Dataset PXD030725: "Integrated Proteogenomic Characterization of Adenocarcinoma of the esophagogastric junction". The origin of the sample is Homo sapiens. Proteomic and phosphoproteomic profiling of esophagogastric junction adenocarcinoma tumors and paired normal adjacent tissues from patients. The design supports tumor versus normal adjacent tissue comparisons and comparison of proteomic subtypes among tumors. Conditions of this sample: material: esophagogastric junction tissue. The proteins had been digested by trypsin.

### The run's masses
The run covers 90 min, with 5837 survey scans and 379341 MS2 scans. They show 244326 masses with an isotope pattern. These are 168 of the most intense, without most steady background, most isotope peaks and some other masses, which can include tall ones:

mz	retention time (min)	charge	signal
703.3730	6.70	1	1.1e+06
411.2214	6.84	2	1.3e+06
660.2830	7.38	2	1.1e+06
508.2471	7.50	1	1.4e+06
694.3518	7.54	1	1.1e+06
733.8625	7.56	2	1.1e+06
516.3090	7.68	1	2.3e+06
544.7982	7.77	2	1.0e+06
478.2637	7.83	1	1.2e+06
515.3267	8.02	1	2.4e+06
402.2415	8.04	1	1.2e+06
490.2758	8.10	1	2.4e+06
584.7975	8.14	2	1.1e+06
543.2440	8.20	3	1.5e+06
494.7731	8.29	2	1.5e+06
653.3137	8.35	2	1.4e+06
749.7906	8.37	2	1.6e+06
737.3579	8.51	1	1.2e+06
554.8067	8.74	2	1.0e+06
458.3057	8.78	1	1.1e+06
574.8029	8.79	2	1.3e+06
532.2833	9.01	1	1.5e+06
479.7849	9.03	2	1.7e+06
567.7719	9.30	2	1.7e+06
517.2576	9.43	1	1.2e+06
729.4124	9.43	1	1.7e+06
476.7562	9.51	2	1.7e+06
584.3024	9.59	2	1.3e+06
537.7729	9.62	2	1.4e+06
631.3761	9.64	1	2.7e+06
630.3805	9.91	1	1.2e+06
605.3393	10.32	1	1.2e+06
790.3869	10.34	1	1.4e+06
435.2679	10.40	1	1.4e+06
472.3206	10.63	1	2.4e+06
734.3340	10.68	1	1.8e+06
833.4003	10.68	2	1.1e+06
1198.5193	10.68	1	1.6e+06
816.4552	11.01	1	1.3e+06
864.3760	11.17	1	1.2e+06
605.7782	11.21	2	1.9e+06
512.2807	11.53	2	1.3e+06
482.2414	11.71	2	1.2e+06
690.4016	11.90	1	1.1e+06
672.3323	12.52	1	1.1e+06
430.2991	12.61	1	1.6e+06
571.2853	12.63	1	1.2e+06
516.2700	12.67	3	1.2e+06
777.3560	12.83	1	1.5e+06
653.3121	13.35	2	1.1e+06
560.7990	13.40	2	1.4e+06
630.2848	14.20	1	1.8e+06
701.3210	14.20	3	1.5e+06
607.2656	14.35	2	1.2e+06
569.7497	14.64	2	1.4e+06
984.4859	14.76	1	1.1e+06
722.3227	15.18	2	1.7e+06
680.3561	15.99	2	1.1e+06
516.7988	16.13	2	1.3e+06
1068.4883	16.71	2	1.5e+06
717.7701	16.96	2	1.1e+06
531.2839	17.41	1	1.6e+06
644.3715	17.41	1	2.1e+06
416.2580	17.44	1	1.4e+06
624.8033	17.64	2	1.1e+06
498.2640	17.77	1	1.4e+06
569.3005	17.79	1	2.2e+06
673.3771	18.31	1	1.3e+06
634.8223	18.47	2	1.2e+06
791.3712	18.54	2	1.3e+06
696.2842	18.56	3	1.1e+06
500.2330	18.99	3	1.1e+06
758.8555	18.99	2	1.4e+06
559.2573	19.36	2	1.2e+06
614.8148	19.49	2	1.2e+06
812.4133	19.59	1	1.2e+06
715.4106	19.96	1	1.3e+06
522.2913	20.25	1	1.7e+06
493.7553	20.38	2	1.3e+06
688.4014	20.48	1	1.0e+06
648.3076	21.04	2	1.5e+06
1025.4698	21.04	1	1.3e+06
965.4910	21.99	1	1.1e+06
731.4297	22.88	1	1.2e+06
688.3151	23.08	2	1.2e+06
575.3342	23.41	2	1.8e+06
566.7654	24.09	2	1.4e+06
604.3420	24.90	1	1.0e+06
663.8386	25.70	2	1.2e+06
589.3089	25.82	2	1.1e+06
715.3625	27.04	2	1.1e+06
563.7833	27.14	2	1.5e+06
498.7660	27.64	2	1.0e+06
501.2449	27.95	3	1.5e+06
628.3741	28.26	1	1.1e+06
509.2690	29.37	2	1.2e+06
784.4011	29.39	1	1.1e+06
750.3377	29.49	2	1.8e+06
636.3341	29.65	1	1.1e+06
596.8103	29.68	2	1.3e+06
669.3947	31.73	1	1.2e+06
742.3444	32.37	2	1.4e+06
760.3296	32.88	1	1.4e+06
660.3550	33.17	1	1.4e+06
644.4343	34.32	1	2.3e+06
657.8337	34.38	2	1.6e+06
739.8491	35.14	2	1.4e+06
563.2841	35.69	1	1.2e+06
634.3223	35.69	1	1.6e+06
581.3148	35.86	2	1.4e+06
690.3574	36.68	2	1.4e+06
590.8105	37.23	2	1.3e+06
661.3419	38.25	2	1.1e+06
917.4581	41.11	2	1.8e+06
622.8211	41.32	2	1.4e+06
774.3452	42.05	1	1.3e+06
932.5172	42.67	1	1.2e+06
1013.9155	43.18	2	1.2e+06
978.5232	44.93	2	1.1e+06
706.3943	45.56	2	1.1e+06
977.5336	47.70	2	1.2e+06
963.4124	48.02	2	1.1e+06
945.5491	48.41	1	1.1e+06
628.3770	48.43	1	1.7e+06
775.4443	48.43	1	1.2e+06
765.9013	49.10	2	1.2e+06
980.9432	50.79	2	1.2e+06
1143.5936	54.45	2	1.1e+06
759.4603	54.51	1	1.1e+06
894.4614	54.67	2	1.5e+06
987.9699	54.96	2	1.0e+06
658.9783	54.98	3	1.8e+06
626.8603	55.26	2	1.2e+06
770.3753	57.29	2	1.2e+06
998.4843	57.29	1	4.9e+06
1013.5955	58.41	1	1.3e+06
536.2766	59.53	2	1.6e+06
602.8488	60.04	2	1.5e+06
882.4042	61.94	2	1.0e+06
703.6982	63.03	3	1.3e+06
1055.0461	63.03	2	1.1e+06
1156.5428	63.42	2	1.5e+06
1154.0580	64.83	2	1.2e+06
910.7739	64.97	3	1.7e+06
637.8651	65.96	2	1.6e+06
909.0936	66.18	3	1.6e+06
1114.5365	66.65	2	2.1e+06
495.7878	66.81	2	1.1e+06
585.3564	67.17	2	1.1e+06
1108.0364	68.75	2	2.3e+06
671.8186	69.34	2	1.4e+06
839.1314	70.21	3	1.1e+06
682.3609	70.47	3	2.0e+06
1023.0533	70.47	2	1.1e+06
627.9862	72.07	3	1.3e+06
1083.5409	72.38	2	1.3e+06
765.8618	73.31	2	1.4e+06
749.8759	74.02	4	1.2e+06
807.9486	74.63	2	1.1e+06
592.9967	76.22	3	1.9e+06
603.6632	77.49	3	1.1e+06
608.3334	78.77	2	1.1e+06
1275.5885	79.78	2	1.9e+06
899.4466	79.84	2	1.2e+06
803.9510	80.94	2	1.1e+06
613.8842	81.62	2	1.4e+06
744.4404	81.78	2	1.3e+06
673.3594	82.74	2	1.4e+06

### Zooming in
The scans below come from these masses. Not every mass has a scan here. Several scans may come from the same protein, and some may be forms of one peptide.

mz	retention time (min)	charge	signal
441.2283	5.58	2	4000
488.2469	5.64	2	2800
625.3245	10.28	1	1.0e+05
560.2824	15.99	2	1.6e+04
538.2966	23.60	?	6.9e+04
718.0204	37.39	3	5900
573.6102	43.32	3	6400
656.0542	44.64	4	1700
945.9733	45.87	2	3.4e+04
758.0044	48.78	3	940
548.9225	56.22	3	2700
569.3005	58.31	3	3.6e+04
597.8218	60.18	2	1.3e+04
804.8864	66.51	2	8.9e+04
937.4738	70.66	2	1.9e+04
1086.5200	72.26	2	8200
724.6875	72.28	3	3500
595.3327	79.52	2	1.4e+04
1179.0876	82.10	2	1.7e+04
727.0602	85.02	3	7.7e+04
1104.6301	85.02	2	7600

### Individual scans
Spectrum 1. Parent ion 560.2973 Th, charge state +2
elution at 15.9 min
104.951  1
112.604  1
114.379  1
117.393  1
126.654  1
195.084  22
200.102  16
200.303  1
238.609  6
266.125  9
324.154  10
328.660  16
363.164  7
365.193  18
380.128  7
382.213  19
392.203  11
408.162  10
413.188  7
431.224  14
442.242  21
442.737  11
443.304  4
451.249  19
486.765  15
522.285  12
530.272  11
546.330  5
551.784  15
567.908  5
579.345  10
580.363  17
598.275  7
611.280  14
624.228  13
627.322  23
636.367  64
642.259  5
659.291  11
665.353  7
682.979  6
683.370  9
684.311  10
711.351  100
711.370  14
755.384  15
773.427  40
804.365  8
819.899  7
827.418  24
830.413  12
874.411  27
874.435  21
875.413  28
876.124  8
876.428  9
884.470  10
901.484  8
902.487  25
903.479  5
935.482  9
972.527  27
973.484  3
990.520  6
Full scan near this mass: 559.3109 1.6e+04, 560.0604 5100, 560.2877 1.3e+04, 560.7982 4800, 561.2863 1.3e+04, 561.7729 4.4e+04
Peptide call: FAQHGGIYVK (0.99)
Interpreted peaks: {"y5": 579.345, "y6": 636.367, "y7": 773.427, "y8": 901.484, "y8 2+": 451.249, "y9": 972.527, "y9 2+": 486.765, "b6": 598.275, "b7": 711.351, "b8": 874.411, "b9": 973.484, "y8-NH3": 884.470, "y8-NH3 2+": 442.737, "precursor-NH3 2+": 551.784, "internal-HGGI": 365.193, "b8 13C": 875.413}

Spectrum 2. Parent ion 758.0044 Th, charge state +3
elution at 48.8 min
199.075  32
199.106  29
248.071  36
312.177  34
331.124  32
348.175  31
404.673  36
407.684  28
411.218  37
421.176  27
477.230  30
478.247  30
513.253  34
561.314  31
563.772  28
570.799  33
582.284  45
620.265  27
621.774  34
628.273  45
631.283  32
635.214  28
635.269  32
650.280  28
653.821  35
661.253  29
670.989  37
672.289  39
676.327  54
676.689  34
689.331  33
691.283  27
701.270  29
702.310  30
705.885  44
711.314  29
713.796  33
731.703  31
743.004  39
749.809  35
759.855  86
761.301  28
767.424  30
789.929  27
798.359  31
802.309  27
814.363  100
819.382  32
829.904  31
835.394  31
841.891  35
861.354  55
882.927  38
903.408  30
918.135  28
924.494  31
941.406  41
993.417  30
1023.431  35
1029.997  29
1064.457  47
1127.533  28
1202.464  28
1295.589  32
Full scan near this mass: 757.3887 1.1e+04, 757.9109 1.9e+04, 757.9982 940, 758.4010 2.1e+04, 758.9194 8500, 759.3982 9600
Peptide call: VKDEEMEVTFSYWDGSGHR (0.90)
Interpreted peaks: {"y2": 312.177, "y5": 513.253, "y6": 628.273, "y7": 814.363, "y7 2+": 407.684, "y9": 1064.457, "b7": 861.354, "b11": 1295.589}

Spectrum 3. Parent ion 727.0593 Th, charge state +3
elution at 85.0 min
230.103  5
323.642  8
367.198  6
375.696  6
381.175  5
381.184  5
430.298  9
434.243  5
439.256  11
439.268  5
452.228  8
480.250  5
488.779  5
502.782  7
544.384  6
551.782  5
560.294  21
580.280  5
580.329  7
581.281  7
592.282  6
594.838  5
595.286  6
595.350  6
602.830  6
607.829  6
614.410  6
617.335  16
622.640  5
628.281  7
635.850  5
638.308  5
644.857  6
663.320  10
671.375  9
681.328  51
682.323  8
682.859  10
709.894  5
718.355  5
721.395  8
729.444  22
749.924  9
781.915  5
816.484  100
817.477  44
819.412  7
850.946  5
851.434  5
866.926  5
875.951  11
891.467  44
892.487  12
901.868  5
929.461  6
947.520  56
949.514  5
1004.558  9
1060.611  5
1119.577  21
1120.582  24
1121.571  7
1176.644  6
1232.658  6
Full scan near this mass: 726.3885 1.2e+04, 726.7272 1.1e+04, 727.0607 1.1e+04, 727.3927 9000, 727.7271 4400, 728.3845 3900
Peptide call: LQSTNHPNNLLKELNKC(+57.02)R (0.60)
Interpreted peaks: {"y6": 819.412, "y7": 947.520, "y8": 1060.611, "y12 2+": 749.924, "b6": 681.328, "b10": 1119.577, "b10 2+": 560.294, "b11": 1232.658, "y10-NH3 2+": 635.850, "b6-H2O": 663.320, "b7-NH3 2+": 381.184, "b10-NH3 2+": 551.782, "b11-H2O 2+": 607.829, "precursor-NH3 3+": 721.395, "b10 13C": 1120.582}

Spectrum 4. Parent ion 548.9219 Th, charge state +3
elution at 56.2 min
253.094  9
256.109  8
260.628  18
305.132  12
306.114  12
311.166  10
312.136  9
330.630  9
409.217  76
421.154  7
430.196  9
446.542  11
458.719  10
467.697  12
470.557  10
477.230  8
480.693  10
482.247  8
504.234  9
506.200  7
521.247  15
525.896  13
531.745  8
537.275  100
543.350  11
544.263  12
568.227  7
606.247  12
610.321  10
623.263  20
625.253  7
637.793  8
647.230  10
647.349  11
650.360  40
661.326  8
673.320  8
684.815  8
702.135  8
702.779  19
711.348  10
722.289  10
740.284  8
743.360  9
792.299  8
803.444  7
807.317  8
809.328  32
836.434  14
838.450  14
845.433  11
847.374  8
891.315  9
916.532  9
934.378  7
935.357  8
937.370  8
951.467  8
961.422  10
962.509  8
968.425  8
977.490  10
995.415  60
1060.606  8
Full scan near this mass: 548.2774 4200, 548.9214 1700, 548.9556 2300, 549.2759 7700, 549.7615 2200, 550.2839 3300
Peptide call: NQGHWADWLQAYR (0.99)
Interpreted peaks: {"y3": 409.217, "y4": 537.275, "y5": 650.360, "y6": 836.434, "y7": 951.467, "y10 2+": 673.320, "b5": 623.263, "b5 2+": 312.136, "b7": 809.328, "b8": 995.415, "y4-NH3 2+": 260.628, "b5-NH3": 606.247, "b7-NH3": 792.299}

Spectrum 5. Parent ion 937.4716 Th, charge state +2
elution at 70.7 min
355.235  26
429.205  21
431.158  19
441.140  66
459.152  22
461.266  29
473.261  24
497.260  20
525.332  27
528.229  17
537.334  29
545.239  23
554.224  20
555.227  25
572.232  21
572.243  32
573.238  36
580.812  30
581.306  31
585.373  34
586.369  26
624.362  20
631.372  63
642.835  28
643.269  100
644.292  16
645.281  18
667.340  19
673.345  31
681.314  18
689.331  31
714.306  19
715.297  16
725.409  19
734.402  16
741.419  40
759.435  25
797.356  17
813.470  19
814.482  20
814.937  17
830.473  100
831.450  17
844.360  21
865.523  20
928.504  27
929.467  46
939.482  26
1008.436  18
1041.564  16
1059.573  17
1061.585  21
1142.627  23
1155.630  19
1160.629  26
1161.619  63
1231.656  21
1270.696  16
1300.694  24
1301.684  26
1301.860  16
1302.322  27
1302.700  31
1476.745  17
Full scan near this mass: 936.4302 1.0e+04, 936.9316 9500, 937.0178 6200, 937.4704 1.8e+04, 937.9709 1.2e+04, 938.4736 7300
Peptide call: C(+39.99)LDSIAATTQAQGLTNVK (0.70)
Interpreted peaks: {"y4": 461.266, "y6": 631.372, "y7": 759.435, "y8": 830.473, "y10": 1059.573, "y11": 1160.629, "y11 2+": 580.812, "y12": 1231.656, "y13": 1302.700, "b4": 459.152, "b5": 572.243, "b6": 643.269, "b7": 714.306, "y7-H2O": 741.419, "y10-H2O": 1041.564, "y11-H2O": 1142.627, "y13-H2O 2+": 642.835, "b4-H2O": 441.140, "b5-H2O": 554.224, "b8-H2O": 797.356, "a4": 431.158, "internal-TQAQ": 429.205}

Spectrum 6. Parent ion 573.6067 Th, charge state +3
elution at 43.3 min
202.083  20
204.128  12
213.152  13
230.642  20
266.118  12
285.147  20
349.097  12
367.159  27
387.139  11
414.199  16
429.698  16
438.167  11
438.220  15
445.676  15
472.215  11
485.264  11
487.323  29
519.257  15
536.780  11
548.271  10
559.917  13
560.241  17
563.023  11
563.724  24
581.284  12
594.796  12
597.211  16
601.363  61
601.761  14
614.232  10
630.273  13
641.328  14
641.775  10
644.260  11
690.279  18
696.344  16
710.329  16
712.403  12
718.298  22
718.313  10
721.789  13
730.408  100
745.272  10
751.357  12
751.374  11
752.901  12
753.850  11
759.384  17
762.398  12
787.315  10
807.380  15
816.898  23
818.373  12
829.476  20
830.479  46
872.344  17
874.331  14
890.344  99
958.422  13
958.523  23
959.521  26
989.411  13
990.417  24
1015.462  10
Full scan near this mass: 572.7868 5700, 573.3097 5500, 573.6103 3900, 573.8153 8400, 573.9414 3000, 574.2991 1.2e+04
Peptide call: unidentified

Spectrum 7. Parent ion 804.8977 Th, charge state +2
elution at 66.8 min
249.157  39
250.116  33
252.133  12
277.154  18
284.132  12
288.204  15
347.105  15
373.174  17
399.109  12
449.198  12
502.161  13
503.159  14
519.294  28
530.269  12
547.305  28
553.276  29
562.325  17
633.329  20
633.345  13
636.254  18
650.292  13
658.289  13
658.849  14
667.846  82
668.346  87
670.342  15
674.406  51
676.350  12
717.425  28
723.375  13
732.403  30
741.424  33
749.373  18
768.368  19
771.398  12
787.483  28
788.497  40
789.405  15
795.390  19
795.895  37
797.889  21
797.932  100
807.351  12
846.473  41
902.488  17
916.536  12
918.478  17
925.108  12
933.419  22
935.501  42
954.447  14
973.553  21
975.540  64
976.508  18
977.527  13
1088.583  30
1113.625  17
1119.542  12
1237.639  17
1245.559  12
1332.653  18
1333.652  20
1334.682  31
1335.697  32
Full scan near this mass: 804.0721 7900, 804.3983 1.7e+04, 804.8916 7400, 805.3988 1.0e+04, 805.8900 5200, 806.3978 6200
Peptide call: YIEDDGEIISDVLK (0.99)
Interpreted peaks: {"y6": 674.406, "y7": 787.483, "y8": 916.536, "y9": 973.553, "y10": 1088.583, "y12": 1332.653, "y13 2+": 723.375, "b2": 277.154, "b5": 636.254, "a2": 249.157, "precursor-H2O 2+": 795.895, "y12 13C": 1333.652}

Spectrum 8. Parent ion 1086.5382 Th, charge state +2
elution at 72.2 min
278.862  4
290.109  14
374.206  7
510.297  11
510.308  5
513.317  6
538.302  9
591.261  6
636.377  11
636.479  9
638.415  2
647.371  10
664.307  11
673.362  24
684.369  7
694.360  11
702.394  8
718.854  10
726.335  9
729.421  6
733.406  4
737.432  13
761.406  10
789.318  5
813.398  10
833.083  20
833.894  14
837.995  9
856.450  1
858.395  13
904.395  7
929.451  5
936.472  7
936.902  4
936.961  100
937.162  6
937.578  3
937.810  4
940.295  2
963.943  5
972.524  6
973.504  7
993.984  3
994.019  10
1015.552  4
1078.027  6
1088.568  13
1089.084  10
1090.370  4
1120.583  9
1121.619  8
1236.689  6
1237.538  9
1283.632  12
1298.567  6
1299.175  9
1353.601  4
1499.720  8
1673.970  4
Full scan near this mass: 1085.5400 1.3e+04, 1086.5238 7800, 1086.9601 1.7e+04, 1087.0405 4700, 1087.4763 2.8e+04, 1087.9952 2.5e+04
Peptide call: WLPLYGC(+57.02)YFAQHGGIYVK (0.90)
Interpreted peaks: {"y6": 636.377, "y9": 972.524, "y13": 1499.720, "y16 2+": 936.961, "b4": 510.308, "b5": 673.362, "b16 2+": 963.943, "precursor-NH3 2+": 1078.027, "internal-PLY": 374.206, "internal-PLYGC(+57.02)": 591.261}

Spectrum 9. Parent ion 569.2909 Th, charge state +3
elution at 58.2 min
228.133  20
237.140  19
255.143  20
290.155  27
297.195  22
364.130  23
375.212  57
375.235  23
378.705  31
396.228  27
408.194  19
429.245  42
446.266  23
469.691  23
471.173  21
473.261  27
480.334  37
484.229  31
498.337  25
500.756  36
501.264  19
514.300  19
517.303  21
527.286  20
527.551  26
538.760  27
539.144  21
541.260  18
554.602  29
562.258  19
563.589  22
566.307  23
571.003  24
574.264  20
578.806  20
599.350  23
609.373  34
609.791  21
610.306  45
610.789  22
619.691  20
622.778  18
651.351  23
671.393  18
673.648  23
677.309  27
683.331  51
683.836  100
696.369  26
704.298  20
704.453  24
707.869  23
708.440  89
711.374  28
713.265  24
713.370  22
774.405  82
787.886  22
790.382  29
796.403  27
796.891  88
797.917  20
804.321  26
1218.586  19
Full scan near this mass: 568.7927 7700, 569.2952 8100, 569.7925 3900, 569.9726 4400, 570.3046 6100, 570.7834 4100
Peptide call: NLLC(+57.02)GFYGRHAELR (0.90)
Interpreted peaks: {"y8 2+": 501.264, "y11 2+": 683.331, "y13 2+": 796.403, "b2": 228.133, "b9 2+": 541.260, "b10": 1218.586, "b10 2+": 609.791, "y13-NH3 2+": 787.886, "b4-NH3": 484.229}

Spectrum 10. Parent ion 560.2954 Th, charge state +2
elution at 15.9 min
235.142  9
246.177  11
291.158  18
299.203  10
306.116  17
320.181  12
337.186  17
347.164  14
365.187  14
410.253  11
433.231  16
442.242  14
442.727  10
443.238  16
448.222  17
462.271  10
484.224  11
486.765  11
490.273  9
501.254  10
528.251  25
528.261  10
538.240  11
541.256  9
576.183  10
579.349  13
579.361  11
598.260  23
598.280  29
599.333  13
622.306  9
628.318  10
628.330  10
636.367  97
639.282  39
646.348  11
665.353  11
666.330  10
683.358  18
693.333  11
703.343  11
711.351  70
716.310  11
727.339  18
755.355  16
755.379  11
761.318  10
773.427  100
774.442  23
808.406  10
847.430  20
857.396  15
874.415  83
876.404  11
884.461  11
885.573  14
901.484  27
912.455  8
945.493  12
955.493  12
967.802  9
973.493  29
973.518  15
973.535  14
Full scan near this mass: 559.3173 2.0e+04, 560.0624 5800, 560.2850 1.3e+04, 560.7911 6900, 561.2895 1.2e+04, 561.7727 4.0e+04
The same precursor as scan 1 and at about the same time. The peaks in common include scan 1's b7, b8, b9, y5, y6, y7, y8 and y9 2+.
Peptide call: FAQHGGIYVK (0.99)
Interpreted peaks: {"y2": 246.177, "y5": 579.349, "y6": 636.367, "y7": 773.427, "y8": 901.484, "y9 2+": 486.765, "b3": 347.164, "b4": 484.224, "b5": 541.256, "b6": 598.280, "b7": 711.351, "b8": 874.415, "b9": 973.493, "y8-NH3": 884.461, "y8-NH3 2+": 442.727, "b7-H2O": 693.333, "b8-NH3": 857.396, "b9-H2O": 955.493, "a7": 683.358, "a9": 945.493}

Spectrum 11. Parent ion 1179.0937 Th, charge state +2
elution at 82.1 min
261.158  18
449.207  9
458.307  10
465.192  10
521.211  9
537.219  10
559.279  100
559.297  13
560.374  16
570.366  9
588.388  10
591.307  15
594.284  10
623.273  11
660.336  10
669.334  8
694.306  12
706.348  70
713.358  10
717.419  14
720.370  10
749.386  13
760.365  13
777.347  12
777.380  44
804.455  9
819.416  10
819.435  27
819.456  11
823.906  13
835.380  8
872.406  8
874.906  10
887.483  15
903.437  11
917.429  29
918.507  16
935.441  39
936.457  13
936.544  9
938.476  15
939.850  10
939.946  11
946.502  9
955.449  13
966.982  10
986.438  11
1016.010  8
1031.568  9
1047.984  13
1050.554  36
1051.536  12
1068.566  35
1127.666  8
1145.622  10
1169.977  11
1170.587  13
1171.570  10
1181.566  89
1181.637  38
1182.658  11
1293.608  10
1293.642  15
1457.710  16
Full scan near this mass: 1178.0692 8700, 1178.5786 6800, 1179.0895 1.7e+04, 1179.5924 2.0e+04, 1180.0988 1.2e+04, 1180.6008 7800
Peptide call: LQSYVDAGTPMYLVIFPEGTR (0.90)
Interpreted peaks: {"y5": 559.279, "y7": 819.435, "y8": 918.507, "b5": 591.307, "b6": 706.348, "b7": 777.380, "b9": 935.441, "b7-NH3": 760.365, "b9-H2O": 917.429, "a7": 749.386, "precursor-NH3 2+": 1170.587}

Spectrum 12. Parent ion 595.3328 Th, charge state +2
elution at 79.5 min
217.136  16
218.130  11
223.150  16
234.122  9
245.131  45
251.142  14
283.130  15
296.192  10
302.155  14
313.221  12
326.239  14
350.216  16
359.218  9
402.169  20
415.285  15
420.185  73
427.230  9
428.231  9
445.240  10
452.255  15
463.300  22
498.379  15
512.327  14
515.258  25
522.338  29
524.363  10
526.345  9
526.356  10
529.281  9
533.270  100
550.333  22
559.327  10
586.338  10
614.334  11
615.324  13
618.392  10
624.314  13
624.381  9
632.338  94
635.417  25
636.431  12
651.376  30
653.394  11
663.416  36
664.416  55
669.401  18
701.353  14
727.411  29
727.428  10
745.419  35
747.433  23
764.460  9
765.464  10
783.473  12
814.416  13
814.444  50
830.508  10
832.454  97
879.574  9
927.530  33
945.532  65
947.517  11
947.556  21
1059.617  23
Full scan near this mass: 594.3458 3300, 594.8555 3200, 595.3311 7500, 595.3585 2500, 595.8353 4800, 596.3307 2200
Peptide call: MLLSLVLHTY (0.99)
Interpreted peaks: {"y2": 283.130, "y3": 420.185, "y4": 533.270, "y5": 632.338, "y6": 745.419, "y7": 832.454, "y8": 945.532, "b2": 245.131, "b4": 445.240, "y4-H2O": 515.258, "y5-H2O": 614.334, "y6-H2O": 727.411, "y7-H2O": 814.444, "y8-H2O": 927.530, "b4-H2O": 427.230, "a2": 217.136, "precursor-H2O 2+": 586.338, "internal-VLH": 350.216, "internal-LVLH": 463.300}

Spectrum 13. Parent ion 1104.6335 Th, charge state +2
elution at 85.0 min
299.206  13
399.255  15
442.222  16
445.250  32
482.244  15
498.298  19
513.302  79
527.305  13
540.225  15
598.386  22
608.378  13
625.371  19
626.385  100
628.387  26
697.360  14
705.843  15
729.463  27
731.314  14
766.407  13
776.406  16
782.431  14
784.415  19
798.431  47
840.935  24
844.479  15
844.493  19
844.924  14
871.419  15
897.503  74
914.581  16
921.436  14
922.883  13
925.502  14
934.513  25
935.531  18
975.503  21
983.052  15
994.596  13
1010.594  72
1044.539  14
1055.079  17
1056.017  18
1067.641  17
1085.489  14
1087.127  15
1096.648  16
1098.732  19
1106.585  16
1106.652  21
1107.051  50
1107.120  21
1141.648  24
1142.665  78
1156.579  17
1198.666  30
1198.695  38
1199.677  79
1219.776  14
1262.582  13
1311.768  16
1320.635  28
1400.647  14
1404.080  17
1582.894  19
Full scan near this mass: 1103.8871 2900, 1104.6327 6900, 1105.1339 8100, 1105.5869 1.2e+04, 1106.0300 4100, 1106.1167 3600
Peptide call: VQITAIGDVLGPSIN(+0.98)GLASLIR (0.90)
Interpreted peaks: {"y7": 729.463, "y8": 844.493, "y11": 1141.648, "y12": 1198.666, "y13": 1311.768, "y16": 1582.894, "y19 2+": 934.513, "y21 2+": 1055.079, "b5": 513.302, "b6": 626.385, "b8": 798.431, "b9": 897.503, "b10": 1010.594, "b6-H2O": 608.378}

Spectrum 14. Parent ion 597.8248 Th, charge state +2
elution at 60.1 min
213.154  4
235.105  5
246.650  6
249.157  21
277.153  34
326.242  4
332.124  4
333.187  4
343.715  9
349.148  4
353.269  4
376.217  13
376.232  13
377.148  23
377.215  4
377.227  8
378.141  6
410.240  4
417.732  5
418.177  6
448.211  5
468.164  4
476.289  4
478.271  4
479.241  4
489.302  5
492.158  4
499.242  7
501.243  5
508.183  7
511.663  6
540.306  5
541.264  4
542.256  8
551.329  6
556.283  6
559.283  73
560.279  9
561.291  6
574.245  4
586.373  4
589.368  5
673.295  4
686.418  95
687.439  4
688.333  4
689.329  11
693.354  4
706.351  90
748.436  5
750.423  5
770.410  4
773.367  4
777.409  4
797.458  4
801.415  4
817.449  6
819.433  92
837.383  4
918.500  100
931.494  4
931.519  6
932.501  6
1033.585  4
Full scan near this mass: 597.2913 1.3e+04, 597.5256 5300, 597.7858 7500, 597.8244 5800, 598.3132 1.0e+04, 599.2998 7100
Relative to scan 11, this peptide measures about 1162.54 Da lighter. Shared peaks include that scan's y5, y7 and y8.
Peptide call: YLVIFPEGTR (0.99)
Interpreted peaks: {"y3": 333.187, "y5": 559.283, "y6": 706.351, "y7": 819.433, "y8": 918.500, "b2": 277.153, "b3": 376.217, "b4": 489.302, "y5-H2O": 541.264, "y5-NH3": 542.256, "y6-H2O": 688.333, "y6-NH3": 689.329, "y7-H2O": 801.415, "a2": 249.157, "internal-LVI": 326.242}

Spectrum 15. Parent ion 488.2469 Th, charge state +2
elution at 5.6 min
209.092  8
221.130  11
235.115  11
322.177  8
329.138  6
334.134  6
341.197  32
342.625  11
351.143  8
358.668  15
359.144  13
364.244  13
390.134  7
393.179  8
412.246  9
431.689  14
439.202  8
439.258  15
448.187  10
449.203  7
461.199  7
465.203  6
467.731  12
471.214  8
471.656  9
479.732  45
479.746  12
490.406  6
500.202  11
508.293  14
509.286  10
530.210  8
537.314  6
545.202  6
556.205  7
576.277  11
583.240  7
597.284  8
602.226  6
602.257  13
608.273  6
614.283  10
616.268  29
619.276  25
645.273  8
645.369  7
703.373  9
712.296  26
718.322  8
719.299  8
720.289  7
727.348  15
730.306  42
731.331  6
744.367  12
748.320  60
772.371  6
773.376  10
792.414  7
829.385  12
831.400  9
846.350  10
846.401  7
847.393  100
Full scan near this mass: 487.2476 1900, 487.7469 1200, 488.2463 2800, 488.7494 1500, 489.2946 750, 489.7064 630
Peptide call: KVEYDHGK (0.99)
Interpreted peaks: {"y3": 341.197, "y5": 619.276, "y6": 748.320, "y7": 847.393, "b6": 772.371, "b7": 829.385, "y4-NH3": 439.202, "y5-NH3": 602.257, "y6-H2O": 730.306, "a6": 744.367, "precursor-NH3 2+": 479.732, "internal-EYDH": 545.202}

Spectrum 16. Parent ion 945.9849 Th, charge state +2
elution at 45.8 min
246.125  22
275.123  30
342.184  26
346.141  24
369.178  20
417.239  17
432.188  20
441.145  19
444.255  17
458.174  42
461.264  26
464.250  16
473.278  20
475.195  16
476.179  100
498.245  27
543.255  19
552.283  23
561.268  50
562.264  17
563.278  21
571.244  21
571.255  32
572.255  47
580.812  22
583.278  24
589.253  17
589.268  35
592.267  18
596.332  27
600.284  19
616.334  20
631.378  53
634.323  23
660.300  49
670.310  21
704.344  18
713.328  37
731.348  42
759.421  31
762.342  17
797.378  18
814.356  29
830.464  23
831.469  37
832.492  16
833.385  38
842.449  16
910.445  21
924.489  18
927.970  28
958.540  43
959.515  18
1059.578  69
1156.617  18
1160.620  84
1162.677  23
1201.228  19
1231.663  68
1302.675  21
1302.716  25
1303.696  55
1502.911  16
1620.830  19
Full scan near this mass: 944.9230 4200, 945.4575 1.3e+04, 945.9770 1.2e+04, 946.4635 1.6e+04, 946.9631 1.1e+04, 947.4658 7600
Peptide call: C(+57.02)LDSIAATTQAQGLTNVK (0.99)
Interpreted peaks: {"y4": 461.264, "y6": 631.378, "y7": 759.421, "y8": 830.464, "y9": 958.540, "y10": 1059.578, "y11": 1160.620, "y11 2+": 580.812, "y12": 1231.663, "y12 2+": 616.334, "y13": 1302.716, "b4": 476.179, "b5": 589.268, "b6": 660.300, "b7": 731.348, "b4-H2O": 458.174, "b5-H2O": 571.255, "b7-H2O": 713.328, "a2": 246.125, "a5": 561.268}

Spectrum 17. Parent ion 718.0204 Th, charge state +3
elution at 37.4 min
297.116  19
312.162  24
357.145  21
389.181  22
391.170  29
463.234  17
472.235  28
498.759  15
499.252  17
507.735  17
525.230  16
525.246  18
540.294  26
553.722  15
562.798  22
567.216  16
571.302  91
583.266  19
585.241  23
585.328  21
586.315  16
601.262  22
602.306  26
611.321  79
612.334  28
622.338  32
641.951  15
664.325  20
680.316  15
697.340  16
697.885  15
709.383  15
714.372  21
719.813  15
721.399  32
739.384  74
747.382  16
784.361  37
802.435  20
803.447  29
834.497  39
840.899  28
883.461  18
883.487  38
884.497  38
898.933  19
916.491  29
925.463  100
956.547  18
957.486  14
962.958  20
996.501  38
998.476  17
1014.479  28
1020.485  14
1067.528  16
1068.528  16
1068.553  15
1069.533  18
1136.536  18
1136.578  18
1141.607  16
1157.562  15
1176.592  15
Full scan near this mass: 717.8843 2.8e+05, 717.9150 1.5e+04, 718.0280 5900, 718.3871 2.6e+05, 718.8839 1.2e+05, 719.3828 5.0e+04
Peptide call: LDKDLEGAGDAAAWQAEHVR (0.99)
Interpreted peaks: {"y4": 540.294, "y5": 611.321, "y6": 739.384, "y7": 925.463, "y7 2+": 463.234, "y8": 996.501, "y8 2+": 498.759, "y9": 1067.528, "y15 2+": 784.361, "y16 2+": 840.899, "b4": 472.235, "b5": 585.328, "b6": 714.372, "b10": 1014.479, "b10 2+": 507.735, "b6-NH3": 697.340, "y9 13C": 1068.528, "y9 13C2": 1069.533}

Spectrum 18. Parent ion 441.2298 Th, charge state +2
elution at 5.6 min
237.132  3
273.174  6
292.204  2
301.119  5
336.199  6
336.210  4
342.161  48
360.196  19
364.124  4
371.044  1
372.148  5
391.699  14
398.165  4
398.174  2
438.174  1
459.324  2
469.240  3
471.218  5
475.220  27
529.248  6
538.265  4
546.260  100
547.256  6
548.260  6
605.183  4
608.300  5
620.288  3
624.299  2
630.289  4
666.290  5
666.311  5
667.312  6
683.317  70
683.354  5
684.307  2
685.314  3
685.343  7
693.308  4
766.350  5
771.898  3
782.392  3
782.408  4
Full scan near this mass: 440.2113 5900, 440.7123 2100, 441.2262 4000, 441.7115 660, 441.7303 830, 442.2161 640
Peptide call: VVHADNAR (0.99)
Interpreted peaks: {"y3": 360.196, "y4": 475.220, "y5": 546.260, "y6": 683.317, "y6 2+": 342.161, "y7": 782.392, "y7 2+": 391.699, "b3": 336.199, "y6-NH3": 666.290, "internal-VH": 237.132, "internal-ADNA": 372.148}

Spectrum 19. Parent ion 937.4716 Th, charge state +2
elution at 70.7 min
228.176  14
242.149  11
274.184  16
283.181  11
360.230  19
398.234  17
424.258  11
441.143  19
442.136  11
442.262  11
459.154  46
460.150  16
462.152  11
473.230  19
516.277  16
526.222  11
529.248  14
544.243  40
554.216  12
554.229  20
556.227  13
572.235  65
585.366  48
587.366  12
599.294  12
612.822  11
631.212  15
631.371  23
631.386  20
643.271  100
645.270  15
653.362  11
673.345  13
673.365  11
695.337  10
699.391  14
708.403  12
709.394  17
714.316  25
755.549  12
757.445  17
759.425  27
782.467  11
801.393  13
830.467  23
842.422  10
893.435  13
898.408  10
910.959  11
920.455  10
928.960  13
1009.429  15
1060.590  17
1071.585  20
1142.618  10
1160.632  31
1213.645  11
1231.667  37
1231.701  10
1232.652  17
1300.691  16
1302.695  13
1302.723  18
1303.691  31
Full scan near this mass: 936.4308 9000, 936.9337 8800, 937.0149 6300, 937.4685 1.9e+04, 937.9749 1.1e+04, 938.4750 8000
Peptide call: C(+39.99)LDSIAATTQAQGLTNVK (0.35)
Interpreted peaks: {"y3": 360.230, "y6": 631.371, "y7": 759.425, "y8": 830.467, "y11": 1160.632, "y12": 1231.667, "y13": 1302.695, "y14 2+": 708.403, "b4": 459.154, "b5": 572.235, "b6": 643.271, "b7": 714.316, "y11-H2O": 1142.618, "y12-H2O": 1213.645, "y14-H2O 2+": 699.391, "b4-H2O": 441.143, "b5-H2O": 554.229, "b9-H2O": 898.408, "a5": 544.243, "precursor-NH3 2+": 928.960}

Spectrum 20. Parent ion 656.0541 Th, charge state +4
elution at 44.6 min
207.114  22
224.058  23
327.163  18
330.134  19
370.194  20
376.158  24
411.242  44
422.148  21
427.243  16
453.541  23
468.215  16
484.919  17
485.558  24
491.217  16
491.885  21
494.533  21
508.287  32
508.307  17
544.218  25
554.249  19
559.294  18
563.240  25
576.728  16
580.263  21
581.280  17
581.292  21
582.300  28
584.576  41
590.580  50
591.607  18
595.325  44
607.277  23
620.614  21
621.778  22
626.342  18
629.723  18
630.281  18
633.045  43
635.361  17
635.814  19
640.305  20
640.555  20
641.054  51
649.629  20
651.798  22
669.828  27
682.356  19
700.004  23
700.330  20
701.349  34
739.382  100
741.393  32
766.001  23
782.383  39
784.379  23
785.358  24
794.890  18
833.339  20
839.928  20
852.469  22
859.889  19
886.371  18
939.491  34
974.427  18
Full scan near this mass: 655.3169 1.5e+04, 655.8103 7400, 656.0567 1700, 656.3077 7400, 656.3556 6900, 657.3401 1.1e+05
Peptide call: M(+15.99)EENEGHIVDIHDFSLGSSPHVR (0.95)
Interpreted peaks: {"y3": 411.242, "y4": 508.307, "y5": 595.325, "y6": 682.356, "y7": 739.382, "y7 2+": 370.194, "y8": 852.469, "y9": 939.491, "y12 2+": 669.828, "y19 3+": 701.349, "y21 3+": 782.383, "b7 2+": 422.148, "b15 3+": 590.580, "b10-H2O 2+": 576.728, "b14-NH3 2+": 833.339, "precursor-NH3 4+": 651.798}

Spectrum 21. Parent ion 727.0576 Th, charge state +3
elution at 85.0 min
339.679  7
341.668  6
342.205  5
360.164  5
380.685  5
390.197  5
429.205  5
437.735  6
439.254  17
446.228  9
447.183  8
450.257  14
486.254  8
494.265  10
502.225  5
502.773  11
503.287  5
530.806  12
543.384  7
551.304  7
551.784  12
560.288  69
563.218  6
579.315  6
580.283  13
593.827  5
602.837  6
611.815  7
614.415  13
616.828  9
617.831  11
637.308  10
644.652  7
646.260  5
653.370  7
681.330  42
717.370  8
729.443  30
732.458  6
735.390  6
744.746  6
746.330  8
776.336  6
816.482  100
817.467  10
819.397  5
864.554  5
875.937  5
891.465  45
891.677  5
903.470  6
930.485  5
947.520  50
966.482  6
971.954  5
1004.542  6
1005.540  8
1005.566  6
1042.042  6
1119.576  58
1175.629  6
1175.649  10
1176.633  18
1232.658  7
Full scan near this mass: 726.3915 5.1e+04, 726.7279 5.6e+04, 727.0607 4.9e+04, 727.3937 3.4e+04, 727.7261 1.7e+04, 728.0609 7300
Peptide call: LQSTNHPNNLLKELNKC(+57.02)R (0.60)
Interpreted peaks: {"y7": 947.520, "y8 2+": 530.806, "b6": 681.330, "b10": 1119.576, "b10 2+": 560.288, "b11": 1232.658, "b11 2+": 616.828, "y3-NH3": 446.228, "y7-NH3": 930.485, "b10-NH3 2+": 551.784}

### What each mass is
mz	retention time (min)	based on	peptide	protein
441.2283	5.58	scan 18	VVHADNAR	DHX16
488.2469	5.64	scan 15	KVEYDHGK	CD109
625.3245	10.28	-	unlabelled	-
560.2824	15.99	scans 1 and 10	FAQHGGIYVK	AGPAT5
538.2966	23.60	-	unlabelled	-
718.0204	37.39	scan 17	LDKDLEGAGDAAAWQAEHVR	SELENOO
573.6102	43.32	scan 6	unlabelled	-
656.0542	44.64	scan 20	M(+15.99)EENEGHIVDIHDFSLGSSPHVR	CD109
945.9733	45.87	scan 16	C(+57.02)LDSIAATTQAQGLTNVK	METTL26
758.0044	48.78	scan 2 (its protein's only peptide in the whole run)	VKDEEMEVTFSYWDGSGHR	FAM50B (rests on one peptide)
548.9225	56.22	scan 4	NQGHWADWLQAYR	SELENOO
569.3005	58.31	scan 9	NLLC(+57.02)GFYGRHAELR	APOBEC3B (or a close relative)
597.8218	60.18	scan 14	YLVIFPEGTR	AGPAT5
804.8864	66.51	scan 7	YIEDDGEIISDVLK	CD109
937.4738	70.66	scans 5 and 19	C(+39.99)LDSIAATTQAQGLTNVK (uncertain)	METTL26, if the peptide is right
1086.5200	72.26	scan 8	WLPLYGC(+57.02)YFAQHGGIYVK	AGPAT5
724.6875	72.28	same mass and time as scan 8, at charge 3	WLPLYGC(+57.02)YFAQHGGIYVK	AGPAT5
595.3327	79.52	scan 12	MLLSLVLHTY	AGPAT5
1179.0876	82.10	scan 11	LQSYVDAGTPMYLVIFPEGTR	AGPAT5
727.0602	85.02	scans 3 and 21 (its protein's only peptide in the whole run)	LQSTNHPNNLLKELNKC(+57.02)R (uncertain)	ZBTB39, if the peptide is right (rests on one peptide)
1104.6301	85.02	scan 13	VQITAIGDVLGPSIN(+0.98)GLASLIR	CD109

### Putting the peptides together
- Scans 1, 8, 10, 11, 12 and 14: 5 peptides of 1-acyl-sn-glycerol-3-phosphate acyltransferase epsilon (AGPAT5, Q9NUQ2). These scans cover residues 1-10, 125-142 and 156-176 of its 364 residues.
- Scans 4 and 17: 2 peptides of Protein adenylyltransferase SelO, mitochondrial (SELENOO, Q9BVL4). These scans cover residues 551-563 and 566-585 of its 669 residues.
- Scans 7, 13, 15 and 20: 4 peptides of CD109 antigen (CD109, Q6YHK3). These scans cover residues 535-548, 665-687, 895-916 and 1339-1346 of its 1445 residues.